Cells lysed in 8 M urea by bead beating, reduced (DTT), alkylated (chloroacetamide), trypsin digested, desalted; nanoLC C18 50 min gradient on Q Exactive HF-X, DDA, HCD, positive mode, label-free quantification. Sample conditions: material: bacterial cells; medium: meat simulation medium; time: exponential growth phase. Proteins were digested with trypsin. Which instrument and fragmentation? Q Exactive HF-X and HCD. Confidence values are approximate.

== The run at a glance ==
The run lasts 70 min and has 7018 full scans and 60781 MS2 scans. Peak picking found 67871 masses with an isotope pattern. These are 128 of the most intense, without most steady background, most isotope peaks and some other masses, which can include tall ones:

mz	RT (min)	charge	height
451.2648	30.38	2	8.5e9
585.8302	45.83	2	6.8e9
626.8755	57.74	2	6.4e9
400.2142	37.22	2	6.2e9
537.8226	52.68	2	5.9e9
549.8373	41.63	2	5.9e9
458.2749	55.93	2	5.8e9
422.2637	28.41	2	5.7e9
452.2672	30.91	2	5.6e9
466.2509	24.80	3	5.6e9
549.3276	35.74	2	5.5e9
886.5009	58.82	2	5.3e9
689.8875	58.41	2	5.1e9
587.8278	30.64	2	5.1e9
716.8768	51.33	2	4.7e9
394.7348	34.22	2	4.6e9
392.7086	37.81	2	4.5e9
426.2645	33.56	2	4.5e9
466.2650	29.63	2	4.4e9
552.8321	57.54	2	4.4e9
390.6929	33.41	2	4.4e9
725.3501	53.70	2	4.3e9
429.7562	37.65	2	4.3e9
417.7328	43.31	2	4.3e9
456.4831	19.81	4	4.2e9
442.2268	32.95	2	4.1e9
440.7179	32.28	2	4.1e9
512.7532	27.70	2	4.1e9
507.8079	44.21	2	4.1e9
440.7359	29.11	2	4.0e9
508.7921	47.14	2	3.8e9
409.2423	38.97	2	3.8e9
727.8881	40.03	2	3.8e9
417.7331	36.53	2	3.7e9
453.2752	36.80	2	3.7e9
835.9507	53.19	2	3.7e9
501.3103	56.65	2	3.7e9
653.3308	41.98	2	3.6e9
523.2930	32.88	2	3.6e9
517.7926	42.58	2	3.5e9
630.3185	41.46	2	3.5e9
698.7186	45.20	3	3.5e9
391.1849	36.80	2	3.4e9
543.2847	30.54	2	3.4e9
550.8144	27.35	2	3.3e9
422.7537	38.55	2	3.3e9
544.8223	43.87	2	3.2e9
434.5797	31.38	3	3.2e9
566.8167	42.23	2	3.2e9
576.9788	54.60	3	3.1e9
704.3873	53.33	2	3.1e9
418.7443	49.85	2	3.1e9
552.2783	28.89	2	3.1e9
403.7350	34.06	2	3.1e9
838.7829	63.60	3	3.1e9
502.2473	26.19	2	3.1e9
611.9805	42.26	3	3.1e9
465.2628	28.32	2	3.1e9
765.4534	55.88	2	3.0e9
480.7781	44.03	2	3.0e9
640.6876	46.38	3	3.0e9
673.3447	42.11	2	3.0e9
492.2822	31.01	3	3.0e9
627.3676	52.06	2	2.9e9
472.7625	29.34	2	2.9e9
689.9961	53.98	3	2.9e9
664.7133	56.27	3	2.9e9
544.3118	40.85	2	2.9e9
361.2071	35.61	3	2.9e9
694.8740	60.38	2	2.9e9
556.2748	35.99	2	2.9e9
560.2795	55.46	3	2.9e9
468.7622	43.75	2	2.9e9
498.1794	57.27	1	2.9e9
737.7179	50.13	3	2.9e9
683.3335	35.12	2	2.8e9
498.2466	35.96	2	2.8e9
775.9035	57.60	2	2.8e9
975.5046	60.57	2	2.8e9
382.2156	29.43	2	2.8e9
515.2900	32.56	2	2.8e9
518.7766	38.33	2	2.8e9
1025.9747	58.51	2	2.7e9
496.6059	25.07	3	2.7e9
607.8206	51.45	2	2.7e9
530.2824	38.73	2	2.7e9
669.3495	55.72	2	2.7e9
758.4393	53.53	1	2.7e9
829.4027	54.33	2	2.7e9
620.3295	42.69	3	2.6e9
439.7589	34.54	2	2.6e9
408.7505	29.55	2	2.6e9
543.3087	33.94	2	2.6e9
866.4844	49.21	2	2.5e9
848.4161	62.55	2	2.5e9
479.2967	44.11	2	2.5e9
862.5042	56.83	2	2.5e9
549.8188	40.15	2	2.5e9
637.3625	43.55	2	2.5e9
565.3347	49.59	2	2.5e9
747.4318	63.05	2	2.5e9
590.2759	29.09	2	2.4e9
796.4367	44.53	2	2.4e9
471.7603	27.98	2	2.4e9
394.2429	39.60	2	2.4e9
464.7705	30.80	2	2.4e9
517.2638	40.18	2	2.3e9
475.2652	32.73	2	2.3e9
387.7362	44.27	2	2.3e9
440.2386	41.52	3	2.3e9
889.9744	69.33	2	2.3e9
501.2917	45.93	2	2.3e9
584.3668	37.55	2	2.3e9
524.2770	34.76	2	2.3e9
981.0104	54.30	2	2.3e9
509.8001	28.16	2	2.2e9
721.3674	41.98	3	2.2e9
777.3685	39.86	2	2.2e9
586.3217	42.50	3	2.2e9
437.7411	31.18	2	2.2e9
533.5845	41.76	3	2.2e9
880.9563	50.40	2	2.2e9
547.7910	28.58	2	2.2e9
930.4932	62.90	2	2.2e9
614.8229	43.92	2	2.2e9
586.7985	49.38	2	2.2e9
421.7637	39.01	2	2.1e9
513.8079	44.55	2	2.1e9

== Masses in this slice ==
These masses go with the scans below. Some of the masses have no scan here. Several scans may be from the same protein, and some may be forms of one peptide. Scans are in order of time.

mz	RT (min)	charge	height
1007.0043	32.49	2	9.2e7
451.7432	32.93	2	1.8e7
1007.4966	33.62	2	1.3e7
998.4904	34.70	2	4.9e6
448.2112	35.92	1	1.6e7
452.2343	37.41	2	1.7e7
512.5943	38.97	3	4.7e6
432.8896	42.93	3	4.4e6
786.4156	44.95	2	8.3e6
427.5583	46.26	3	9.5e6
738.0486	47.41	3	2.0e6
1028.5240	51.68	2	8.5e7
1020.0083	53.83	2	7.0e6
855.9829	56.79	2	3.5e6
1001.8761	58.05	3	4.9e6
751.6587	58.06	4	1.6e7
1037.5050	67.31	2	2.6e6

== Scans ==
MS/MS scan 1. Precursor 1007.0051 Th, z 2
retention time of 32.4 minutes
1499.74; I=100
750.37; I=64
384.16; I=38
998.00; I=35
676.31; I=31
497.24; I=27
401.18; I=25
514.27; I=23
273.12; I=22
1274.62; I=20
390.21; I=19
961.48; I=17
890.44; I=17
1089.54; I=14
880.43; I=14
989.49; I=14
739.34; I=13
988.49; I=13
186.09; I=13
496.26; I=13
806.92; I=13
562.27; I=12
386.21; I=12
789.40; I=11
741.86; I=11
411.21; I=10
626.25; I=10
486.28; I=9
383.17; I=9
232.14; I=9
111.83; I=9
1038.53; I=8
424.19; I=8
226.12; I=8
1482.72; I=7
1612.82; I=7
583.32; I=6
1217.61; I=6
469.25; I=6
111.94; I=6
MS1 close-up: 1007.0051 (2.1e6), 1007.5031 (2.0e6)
Labelled peaks: 232.14 is y2+, 390.21 is y4+, 562.27 is y6+, 676.31 is y7+, 789.40 is y8+, 890.44 is y9+, 961.48 is y10+, 1089.54 is y11+, 1217.61 is y12+, 1274.62 is y13+, 1499.74 is y15+, 750.37 is y15++, 1612.82 is y16+, 806.92 is y16++, 273.12 is b3+, 401.18 is b4+, 514.27 is b5+, 1482.72 is y15-NH3+, 741.86 is y15-NH3++, 383.17 is b4-H2O+, 384.16 is b4-NH3+, 496.26 is b5-H2O+, 497.24 is b5-NH3+, 486.28 is a5+, 998.00 is parent-H2O++, 186.09 is internal GQ, 226.12 is internal PQ, 386.21 is internal SGQL, 411.21 is internal PQGQ
ID: QSGQLPQGQQATINGDSAGR
Certainty: 99%

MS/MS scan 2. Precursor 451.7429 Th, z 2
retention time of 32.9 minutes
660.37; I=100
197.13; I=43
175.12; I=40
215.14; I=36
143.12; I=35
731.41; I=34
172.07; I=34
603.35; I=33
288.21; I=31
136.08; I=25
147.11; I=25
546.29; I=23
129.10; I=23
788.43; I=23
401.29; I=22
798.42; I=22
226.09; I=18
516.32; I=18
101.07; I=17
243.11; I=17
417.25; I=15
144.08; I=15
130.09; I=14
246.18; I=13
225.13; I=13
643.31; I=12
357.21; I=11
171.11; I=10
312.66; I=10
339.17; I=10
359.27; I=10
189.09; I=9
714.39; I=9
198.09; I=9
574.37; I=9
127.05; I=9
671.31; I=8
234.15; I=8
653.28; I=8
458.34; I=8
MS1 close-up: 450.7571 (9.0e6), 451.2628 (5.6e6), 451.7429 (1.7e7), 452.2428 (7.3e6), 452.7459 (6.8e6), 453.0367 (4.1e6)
Labelled peaks: 175.12 is y1+, 288.21 is y2+, 401.29 is y3+, 516.32 is y4+, 603.35 is y5+, 731.41 is y7+, 788.43 is y8+, 172.07 is b2+, 243.11 is b3+, 714.39 is y7-NH3+, 357.21 is y7-H2O++, 226.09 is b3-NH3+, 144.08 is a2+
ID: NGAGSDLIR
Certainty: 99%

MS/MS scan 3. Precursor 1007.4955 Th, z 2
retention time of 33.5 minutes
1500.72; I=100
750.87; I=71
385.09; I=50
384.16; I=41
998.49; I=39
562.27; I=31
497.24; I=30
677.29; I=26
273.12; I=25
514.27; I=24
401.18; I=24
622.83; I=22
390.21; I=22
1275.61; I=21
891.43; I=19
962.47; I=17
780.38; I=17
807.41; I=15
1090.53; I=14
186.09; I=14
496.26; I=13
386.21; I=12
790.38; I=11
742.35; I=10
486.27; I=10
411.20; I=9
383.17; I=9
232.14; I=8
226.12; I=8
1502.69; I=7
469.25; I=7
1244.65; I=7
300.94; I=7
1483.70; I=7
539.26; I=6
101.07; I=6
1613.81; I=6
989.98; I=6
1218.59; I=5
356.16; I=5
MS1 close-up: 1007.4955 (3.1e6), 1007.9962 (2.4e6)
Against scan 1, this peptide measures about 0.98 Da heavier. Recurring here: that scan's b3+, b4+, b5+, y2+, y4+ and y6+. Moved by the same mass: scan 1's y7+ to 677.29, y8+ to 790.38, y9+ to 891.43, y10+ to 962.47, y11+ to 1090.53.
Labelled peaks: 232.14 is y2+, 390.21 is y4+, 562.27 is y6+, 677.29 is y7+, 790.38 is y8+, 891.43 is y9+, 962.47 is y10+, 1090.53 is y11+, 1218.59 is y12+, 1275.61 is y13+, 1500.72 is y15+, 750.87 is y15++, 1613.81 is y16+, 807.41 is y16++, 273.12 is b3+, 401.18 is b4+, 514.27 is b5+, 1483.70 is y15-NH3+, 742.35 is y15-NH3++, 383.17 is b4-H2O+, 384.16 is b4-NH3+, 496.26 is b5-H2O+, 497.24 is b5-NH3+, 101.07 is a1+, 486.27 is a5+, 998.49 is parent-H2O++, 186.09 is internal GQ, 226.12 is internal PQ, 386.21 is internal SGQL, 411.20 is internal PQGQ, 539.26 is internal PQGQQ
ID: QSGQLPQGQQATIN[Deamidated]GDSAGR
Certainty: 99%

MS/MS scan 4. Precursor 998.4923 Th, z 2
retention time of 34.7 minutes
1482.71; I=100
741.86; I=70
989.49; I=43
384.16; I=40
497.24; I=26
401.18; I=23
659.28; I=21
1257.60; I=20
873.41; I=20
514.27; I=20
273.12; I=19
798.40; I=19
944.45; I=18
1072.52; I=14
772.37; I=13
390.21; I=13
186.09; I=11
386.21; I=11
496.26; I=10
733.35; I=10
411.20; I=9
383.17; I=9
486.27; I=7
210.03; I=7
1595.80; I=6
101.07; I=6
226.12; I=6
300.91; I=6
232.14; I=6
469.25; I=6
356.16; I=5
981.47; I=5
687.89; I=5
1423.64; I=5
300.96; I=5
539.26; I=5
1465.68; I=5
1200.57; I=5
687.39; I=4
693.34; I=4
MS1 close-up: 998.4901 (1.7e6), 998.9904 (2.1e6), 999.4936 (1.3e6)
Compared with scan 1, this peptide measures about 17.03 Da lighter. Recurring here: scan 1's y2+ and y4+. Moved by the same mass: scan 1's b4+ to 384.16, b5+ to 497.24.
Labelled peaks: 232.14 is y2+, 390.21 is y4+, 384.16 is b4+, 497.24 is b5+, 659.28 is y7-NH3+, 772.37 is y8-NH3+, 873.41 is y9-NH3+, 944.45 is y10-NH3+, 1072.52 is y11-NH3+, 1200.57 is y12-NH3+, 1257.60 is y13-NH3+, 1482.71 is y15-NH3+, 741.86 is y15-NH3++, 1595.80 is y16-NH3+, 798.40 is y16-NH3++, 989.49 is parent-H2O++, 411.20 is internal PQGQ
ID: [Gln->pyro-Glu]-QSGQLPQGQQATINGDSAGR
Certainty: 60%
Lower-ranked matches: something else, 40%

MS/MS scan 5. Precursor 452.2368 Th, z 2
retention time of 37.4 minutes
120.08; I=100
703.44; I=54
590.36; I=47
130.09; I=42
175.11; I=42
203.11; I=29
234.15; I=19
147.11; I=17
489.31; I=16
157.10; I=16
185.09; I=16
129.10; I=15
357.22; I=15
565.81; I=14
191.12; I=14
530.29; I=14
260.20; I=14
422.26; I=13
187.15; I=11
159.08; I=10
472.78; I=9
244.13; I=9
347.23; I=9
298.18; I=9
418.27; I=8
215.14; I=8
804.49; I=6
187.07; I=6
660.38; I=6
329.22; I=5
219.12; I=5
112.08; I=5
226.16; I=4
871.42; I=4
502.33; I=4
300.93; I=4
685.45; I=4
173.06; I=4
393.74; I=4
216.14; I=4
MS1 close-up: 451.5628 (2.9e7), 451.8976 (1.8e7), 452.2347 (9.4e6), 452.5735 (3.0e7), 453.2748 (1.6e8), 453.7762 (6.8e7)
Labelled peaks: 660.38 is y6+, 173.06 is b2+
ID: N[Deamidated]GAGSDLIR
Certainty: 35%
Lower-ranked matches: NENGTQLK, 30%; something else, 35%

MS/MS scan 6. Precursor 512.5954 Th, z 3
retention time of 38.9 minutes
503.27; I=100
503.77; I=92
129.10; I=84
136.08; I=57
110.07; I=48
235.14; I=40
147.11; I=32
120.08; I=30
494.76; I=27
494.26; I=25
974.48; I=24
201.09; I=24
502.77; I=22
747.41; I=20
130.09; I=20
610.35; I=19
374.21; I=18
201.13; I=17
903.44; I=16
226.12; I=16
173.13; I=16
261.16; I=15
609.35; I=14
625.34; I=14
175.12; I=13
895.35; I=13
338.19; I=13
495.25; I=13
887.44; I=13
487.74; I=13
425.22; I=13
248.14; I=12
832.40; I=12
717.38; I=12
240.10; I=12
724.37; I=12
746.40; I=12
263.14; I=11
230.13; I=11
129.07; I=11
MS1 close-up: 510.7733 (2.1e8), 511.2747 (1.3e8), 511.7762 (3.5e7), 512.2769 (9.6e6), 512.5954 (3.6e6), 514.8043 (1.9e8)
Labelled peaks: 175.12 is y1+, 338.19 is y2+, 717.38 is y5+, 832.40 is y6+, 903.44 is y7+, 974.48 is y8+, 487.74 is y8++, 263.14 is b2+, 235.14 is a2+, 110.07 is immonium H, 136.08 is immonium Y
ID: VYAEVAADEHIYR
Certainty: 99%

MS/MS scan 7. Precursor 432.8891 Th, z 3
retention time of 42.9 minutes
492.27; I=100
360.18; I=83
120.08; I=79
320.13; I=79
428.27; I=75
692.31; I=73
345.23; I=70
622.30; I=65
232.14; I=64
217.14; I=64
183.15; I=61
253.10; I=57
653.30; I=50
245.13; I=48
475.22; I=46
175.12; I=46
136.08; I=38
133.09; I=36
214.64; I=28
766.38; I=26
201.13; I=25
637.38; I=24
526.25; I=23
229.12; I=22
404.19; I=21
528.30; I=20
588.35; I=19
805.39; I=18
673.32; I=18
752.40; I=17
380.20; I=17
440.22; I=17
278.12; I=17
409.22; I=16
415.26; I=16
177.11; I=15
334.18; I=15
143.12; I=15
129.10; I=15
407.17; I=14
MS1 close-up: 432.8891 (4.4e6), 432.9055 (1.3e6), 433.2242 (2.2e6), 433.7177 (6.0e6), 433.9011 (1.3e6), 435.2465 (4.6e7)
Labelled peaks: 175.12 is y1+, 232.14 is y2+, 345.23 is y3+, 492.27 is y4+, 253.10 is b2+, 407.17 is b4+, 692.31 is b7+, 805.39 is b8+, 428.27 is y4-CH4SO+, 380.20 is y7-H2O++, 440.22 is internal PGIDG
ID: DHPGIDGIM[Oxidation]IGR
Certainty: 99%

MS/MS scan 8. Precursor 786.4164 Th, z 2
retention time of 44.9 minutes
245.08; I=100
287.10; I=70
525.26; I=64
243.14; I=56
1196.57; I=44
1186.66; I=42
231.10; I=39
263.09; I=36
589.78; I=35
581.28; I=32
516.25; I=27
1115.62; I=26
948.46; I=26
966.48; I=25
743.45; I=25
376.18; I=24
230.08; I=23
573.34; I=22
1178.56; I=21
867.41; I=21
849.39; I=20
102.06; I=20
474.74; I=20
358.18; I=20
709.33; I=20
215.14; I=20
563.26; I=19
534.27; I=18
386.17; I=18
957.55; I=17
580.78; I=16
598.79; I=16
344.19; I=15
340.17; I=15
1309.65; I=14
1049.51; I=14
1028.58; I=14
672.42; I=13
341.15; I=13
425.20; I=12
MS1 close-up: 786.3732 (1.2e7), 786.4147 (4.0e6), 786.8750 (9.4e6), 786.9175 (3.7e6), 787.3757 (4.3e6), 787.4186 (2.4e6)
Labelled peaks: 573.34 is y5+, 672.42 is y6+, 743.45 is y7+, 957.55 is y9+, 1028.58 is y10+, 1115.62 is y11+, 1186.66 is y12+, 230.08 is b2+, 287.10 is b3+, 386.17 is b4+, 358.18 is a4+
ID: DNGVASADVAVANQLK
Certainty: 99%
Probable second peptide in the scan: EGGHTVGAGTVTEIED [z=2] - 263.09 is y2+, 376.18 is y3+, 581.28 is b6+, 709.33 is b8+, 867.41 is b10+, 966.48 is b11+, 1196.57 is b13+, 1309.65 is b14+

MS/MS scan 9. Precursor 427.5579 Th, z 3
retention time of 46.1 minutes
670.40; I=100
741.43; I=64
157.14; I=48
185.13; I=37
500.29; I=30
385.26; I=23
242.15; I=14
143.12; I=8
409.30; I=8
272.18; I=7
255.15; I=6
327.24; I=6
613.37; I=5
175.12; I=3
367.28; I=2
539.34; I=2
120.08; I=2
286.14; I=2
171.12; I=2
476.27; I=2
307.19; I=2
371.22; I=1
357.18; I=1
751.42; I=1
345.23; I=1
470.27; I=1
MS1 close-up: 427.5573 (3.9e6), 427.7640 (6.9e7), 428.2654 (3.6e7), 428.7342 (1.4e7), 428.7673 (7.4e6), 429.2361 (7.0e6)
Against scan 7, the neutral mass is about 15.99 Da lighter. Shared peaks include that scan's y1+ and y3+. Moved by the same mass: that scan's y4+ to 476.27.
Labelled peaks: 175.12 is y1+, 345.23 is y3+, 476.27 is y4+
ID: DHPGIDGIMIGR
Certainty: 90%

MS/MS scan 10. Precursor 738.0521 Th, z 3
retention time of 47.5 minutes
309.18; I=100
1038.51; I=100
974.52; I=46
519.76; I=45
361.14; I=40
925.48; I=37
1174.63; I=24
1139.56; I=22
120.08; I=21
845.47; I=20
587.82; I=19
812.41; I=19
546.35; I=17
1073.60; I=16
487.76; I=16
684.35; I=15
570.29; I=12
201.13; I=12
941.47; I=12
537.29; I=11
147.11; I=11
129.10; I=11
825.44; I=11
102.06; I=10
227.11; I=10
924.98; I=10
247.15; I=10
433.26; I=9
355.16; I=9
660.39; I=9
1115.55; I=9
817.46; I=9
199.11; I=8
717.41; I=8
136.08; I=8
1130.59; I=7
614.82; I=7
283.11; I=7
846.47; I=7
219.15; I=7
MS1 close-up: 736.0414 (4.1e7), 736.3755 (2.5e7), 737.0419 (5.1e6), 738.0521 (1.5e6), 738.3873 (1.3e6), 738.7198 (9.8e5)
Labelled peaks: 537.29 is y4+, 684.35 is y5+, 812.41 is y6+, 941.47 is y7+, 1038.51 is y8+, 519.76 is y8++, 1139.56 is y9+, 570.29 is y9++, 433.26 is b3+, 546.35 is b4+, 660.39 is b5+, 717.41 is b6+, 845.47 is b7+, 974.52 is b8+, 487.76 is b8++, 1073.60 is b9+, 1174.63 is b10+, 587.82 is b10++, 199.11 is internal TP, 201.13 is internal VT, 227.11 is internal PE, 355.16 is internal PEQ, 102.06 is immonium E, 120.08 is immonium F, 136.08 is immonium Y
ID: RYLINGQEVTPEQFAQYR
Certainty: 99%

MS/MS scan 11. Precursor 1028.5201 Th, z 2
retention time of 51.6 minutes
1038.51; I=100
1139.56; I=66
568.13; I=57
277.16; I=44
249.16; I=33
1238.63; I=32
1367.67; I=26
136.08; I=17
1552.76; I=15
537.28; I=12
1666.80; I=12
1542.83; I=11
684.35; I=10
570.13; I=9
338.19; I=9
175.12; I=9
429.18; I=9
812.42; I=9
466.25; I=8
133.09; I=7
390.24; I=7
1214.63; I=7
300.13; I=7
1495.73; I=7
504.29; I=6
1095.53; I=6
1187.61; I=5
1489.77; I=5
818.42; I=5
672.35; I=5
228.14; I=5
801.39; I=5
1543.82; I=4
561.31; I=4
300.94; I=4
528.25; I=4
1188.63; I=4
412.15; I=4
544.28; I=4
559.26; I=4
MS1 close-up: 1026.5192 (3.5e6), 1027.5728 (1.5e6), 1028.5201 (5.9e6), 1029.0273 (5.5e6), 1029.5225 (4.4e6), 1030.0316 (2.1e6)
Against scan 10, this peptide measures about 156.11 Da lighter. Shared peaks include that scan's y4+, y5+, y6+, y8+ and y9+. Shifted by that mass: scan 10's b3+ to 277.16 (b2+ here), b4+ to 390.24 (b3+ here), b5+ to 504.29 (b4+ here), b6+ to 561.31 (b5+ here), b8+ to 818.42 (b7+ here).
Labelled peaks: 175.12 is y1+, 338.19 is y2+, 466.25 is y3+, 537.28 is y4+, 684.35 is y5+, 812.42 is y6+, 1038.51 is y8+, 1139.56 is y9+, 1238.63 is y10+, 1367.67 is y11+, 1495.73 is y12+, 1552.76 is y13+, 1666.80 is y14+, 277.16 is b2+, 390.24 is b3+, 504.29 is b4+, 561.31 is b5+, 818.42 is b7+, 544.28 is b5-NH3+, 672.35 is b6-NH3+, 801.39 is b7-NH3+, 249.16 is a2+, 228.14 is internal IN, 300.13 is internal NGQ, 429.18 is internal NGQE, 136.08 is immonium Y
ID: YLINGQEVTPEQFAQYR
Certainty: 99%

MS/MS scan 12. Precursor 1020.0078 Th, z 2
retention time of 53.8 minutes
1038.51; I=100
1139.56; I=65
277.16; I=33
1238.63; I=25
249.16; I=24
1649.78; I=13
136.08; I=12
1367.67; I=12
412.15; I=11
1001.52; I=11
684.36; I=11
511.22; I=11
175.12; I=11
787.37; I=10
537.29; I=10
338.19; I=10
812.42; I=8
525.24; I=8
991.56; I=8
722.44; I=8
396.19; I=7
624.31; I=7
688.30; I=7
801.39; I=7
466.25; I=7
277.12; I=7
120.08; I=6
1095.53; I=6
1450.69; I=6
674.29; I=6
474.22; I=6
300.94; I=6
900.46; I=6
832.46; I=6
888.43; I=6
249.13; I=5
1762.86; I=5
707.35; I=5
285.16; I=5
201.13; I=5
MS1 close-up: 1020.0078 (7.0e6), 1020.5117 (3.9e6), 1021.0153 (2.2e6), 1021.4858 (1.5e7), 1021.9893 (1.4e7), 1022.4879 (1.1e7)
Compared with scan 11, the neutral mass is about 17.02 Da lighter. Shared peaks include scan 11's y3+, y4+, y5+, y6+, y8+, y9+, y10+ and y11+. Shifted by that mass: that scan's b7+ to 801.39, y14+ to 1649.78.
Labelled peaks: 175.12 is y1+, 338.19 is y2+, 466.25 is y3+, 537.29 is y4+, 684.36 is y5+, 812.42 is y6+, 1038.51 is y8+, 1139.56 is y9+, 1238.63 is y10+, 1367.67 is y11+, 1649.78 is y14+, 1762.86 is y15+, 277.16 is b2+, 801.39 is b7+, 900.46 is b8+, 249.16 is a2+, 201.13 is internal VT, 396.19 is internal IN[Ammonia-loss]GQ, 412.15 is internal N[Ammonia-loss]GQE, 120.08 is immonium F, 136.08 is immonium Y
ID: YLIN[Ammonia-loss]GQEVTPEQFAQYR
Certainty: 50%
Lower-ranked matches: YLINGQ[Ammonia-loss]EVTPEQFAQYR, 25%; something else, 25%

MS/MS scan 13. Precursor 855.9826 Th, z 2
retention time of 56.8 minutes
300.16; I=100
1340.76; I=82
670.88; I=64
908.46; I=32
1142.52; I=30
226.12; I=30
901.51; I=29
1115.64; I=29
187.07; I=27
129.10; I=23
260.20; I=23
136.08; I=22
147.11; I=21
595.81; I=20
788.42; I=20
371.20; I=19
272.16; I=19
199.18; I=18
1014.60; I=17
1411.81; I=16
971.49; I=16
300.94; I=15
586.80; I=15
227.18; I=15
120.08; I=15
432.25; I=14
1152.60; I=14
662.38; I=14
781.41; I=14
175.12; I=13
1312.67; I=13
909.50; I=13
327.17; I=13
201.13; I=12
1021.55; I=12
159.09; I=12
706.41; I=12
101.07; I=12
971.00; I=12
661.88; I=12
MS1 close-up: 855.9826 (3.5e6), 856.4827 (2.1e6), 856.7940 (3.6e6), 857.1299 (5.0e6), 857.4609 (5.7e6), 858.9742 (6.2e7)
Labelled peaks: 147.11 is y1+, 260.20 is y2+, 432.25 is y4+, 788.42 is y7+, 901.51 is y8+, 1014.60 is y9+, 1115.64 is y10+, 1340.76 is y12+, 670.88 is y12++, 1411.81 is y13+, 706.41 is y13++, 187.07 is b2+, 300.16 is b3+, 371.20 is b4+, 129.10 is y1-H2O+, 661.88 is y12-H2O++, 662.38 is y12-NH3++, 272.16 is a3+, 199.18 is internal LI-CO, 226.12 is internal PQ, 227.18 is internal LI, 327.17 is internal PQT, 101.07 is immonium Q
ID: DAIAPQTLIQIN[Deamidated]GDIK
Certainty: 95%

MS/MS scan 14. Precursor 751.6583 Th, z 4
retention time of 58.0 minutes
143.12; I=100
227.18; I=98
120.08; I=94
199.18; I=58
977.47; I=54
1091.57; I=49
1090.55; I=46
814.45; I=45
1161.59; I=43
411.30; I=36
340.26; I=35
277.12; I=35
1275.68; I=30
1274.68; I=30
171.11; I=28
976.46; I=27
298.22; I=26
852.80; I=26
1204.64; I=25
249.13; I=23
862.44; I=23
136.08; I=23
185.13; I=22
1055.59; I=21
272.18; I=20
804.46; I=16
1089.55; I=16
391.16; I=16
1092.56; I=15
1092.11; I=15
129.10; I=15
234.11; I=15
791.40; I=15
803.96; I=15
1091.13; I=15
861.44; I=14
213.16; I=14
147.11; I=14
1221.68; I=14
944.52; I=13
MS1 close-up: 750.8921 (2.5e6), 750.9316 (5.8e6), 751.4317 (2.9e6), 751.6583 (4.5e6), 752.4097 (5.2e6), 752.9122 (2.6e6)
Labelled peaks: 147.11 is y1+, 803.96 is y14++, 1055.59 is y18++, 814.45 is y21+++, 171.11 is b2+, 129.10 is y1-H2O+, 143.12 is a2+, 298.22 is internal IAL, 391.16 is internal FEN, 411.30 is internal IALL, 120.08 is immonium F, 136.08 is immonium Y, 804.46 is y14++ isotope
ID: GIFENPYAFEVKPQQHTLEESIALLK with an M+2 precursor
Certainty: 55%
Lower-ranked matches: something else, 45%

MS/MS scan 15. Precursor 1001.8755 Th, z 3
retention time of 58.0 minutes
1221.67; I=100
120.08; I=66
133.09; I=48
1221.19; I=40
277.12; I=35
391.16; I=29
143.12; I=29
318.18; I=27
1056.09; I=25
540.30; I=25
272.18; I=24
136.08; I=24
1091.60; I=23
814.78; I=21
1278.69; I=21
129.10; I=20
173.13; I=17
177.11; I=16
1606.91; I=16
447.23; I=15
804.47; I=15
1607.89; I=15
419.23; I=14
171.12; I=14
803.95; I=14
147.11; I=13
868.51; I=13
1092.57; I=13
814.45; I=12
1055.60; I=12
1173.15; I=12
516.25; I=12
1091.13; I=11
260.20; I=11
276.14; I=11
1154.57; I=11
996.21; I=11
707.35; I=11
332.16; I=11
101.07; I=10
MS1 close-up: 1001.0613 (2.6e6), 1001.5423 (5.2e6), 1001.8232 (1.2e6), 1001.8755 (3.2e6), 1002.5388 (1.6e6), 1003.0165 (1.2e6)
Labelled peaks: 147.11 is y1+, 260.20 is y2+, 1606.91 is y14+, 803.95 is y14++, 1055.60 is y18++, 1091.13 is y19++, 1221.19 is y21++, 171.12 is b2+, 318.18 is b3+, 447.23 is b4+, 129.10 is y1-H2O+, 143.12 is a2+, 419.23 is a4+, 332.16 is internal PYA, 391.16 is internal FEN, 707.35 is internal PYAFEV, 101.07 is immonium Q, 120.08 is immonium F, 136.08 is immonium Y, 1056.09 is y18++ isotope
ID: GIFENPYAFEVKPQQHTLEESIALLK with an M+2 precursor
Certainty: 45%
Lower-ranked matches: GIFENPYAFEVKPQQ[Deamidated]HTLEESIALLK with an M+1 precursor, 15%; GIFEN[Deamidated]PYAFEVKPQQHTLEESIALLK with an M+1 precursor, 15%; GIFENPYAFEVKPQ[Deamidated]QHTLEESIALLK with an M+1 precursor, 10%

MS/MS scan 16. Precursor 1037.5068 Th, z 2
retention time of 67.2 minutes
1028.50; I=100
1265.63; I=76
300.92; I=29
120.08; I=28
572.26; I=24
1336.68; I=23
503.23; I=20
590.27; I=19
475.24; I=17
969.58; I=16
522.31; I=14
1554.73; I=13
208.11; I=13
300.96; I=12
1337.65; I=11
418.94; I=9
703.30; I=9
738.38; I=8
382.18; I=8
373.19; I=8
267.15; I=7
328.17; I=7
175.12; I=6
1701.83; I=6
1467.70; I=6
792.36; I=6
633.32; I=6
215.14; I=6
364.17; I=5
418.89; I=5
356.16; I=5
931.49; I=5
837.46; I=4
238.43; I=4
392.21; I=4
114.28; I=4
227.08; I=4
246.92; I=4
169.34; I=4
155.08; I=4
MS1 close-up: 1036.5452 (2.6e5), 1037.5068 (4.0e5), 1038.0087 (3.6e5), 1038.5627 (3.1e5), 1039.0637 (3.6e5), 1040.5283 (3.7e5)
Labelled peaks: 175.12 is y1+, 522.31 is y4+, 738.38 is y6+, 837.46 is y7+, 1265.63 is y11+, 633.32 is y11++, 1336.68 is y12+, 1467.70 is y13+, 1554.73 is y14+, 1701.83 is y15+, 373.19 is b3+, 208.11 is b2-H2O+, 356.16 is b3-NH3+, 503.23 is b4-NH3+, 590.27 is b5-NH3+, 792.36 is b7-NH3+, 1028.50 is parent-H2O++, 364.17 is internal FFS-H2O, 382.18 is internal FFS, 120.08 is immonium F
ID: QPFFSMAPMEAVTDTVFR
Certainty: 99%

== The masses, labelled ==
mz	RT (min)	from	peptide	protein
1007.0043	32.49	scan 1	QSGQLPQGQQATINGDSAGR	ATP-dependent Clp protease ATP-binding subunit (A0AB35G192)
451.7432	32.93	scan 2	NGAGSDLIR	tRNA-dihydrouridine synthase (A0ABS7V3Z0)
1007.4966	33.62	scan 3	QSGQLPQGQQATIN[Deamidated]GDSAGR	ATP-dependent Clp protease ATP-binding subunit (A0AB35G192)
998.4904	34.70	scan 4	[Gln->pyro-Glu]-QSGQLPQGQQATINGDSAGR (uncertain)	ATP-dependent Clp protease ATP-binding subunit (A0AB35G192), if the peptide is right
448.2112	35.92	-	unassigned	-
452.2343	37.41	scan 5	N[Deamidated]GAGSDLIR (only a guess)	tRNA-dihydrouridine synthase (A0ABS7V3Z0), if the peptide is right
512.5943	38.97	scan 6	VYAEVAADEHIYR	tRNA-dihydrouridine synthase (A0ABS7V3Z0)
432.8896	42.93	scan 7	DHPGIDGIM[Oxidation]IGR	tRNA-dihydrouridine synthase (A0ABS7V3Z0)
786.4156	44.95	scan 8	DNGVASADVAVANQLK	tRNA-dihydrouridine synthase (A0ABS7V3Z0)
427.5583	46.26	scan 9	DHPGIDGIMIGR	tRNA-dihydrouridine synthase (A0ABS7V3Z0)
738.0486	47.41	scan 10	RYLINGQEVTPEQFAQYR	ATP-dependent Clp protease ATP-binding subunit (A0AB35G192)
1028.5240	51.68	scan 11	YLINGQEVTPEQFAQYR	ATP-dependent Clp protease ATP-binding subunit (A0AB35G192)
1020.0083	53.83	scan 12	YLIN[Ammonia-loss]GQEVTPEQFAQYR (uncertain)	ATP-dependent Clp protease ATP-binding subunit (A0AB35G192), if the peptide is right
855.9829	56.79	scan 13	DAIAPQTLIQIN[Deamidated]GDIK	tRNA-dihydrouridine synthase (A0ABS7V3Z0)
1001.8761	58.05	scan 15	GIFENPYAFEVKPQQHTLEESIALLK with an M+2 precursor (uncertain)	tRNA-dihydrouridine synthase (A0ABS7V3Z0)
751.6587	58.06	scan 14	GIFENPYAFEVKPQQHTLEESIALLK with an M+2 precursor (uncertain)	tRNA-dihydrouridine synthase (A0ABS7V3Z0), if the peptide is right
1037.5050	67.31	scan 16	QPFFSMAPMEAVTDTVFR	tRNA-dihydrouridine synthase (A0ABS7V3Z0)

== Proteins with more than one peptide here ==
- Scans 1, 3, 10 and 11: 3 peptides of ATP-dependent Clp protease ATP-binding subunit (KII88_08540, A0AB35G192). These scans cover residues 35-72 of its 707 residues. Scans 4 and 12 may belong here too.
- Scans 2, 6, 7, 8, 9, 13, 15 and 16: 7 peptides of tRNA-dihydrouridine synthase (KIJ07_06425, A0ABS7V3Z0). These scans cover residues 28-45, 130-138, 214-229, 240-277 and 339-367 of its 376 residues. Scans 5 and 14 may belong here too.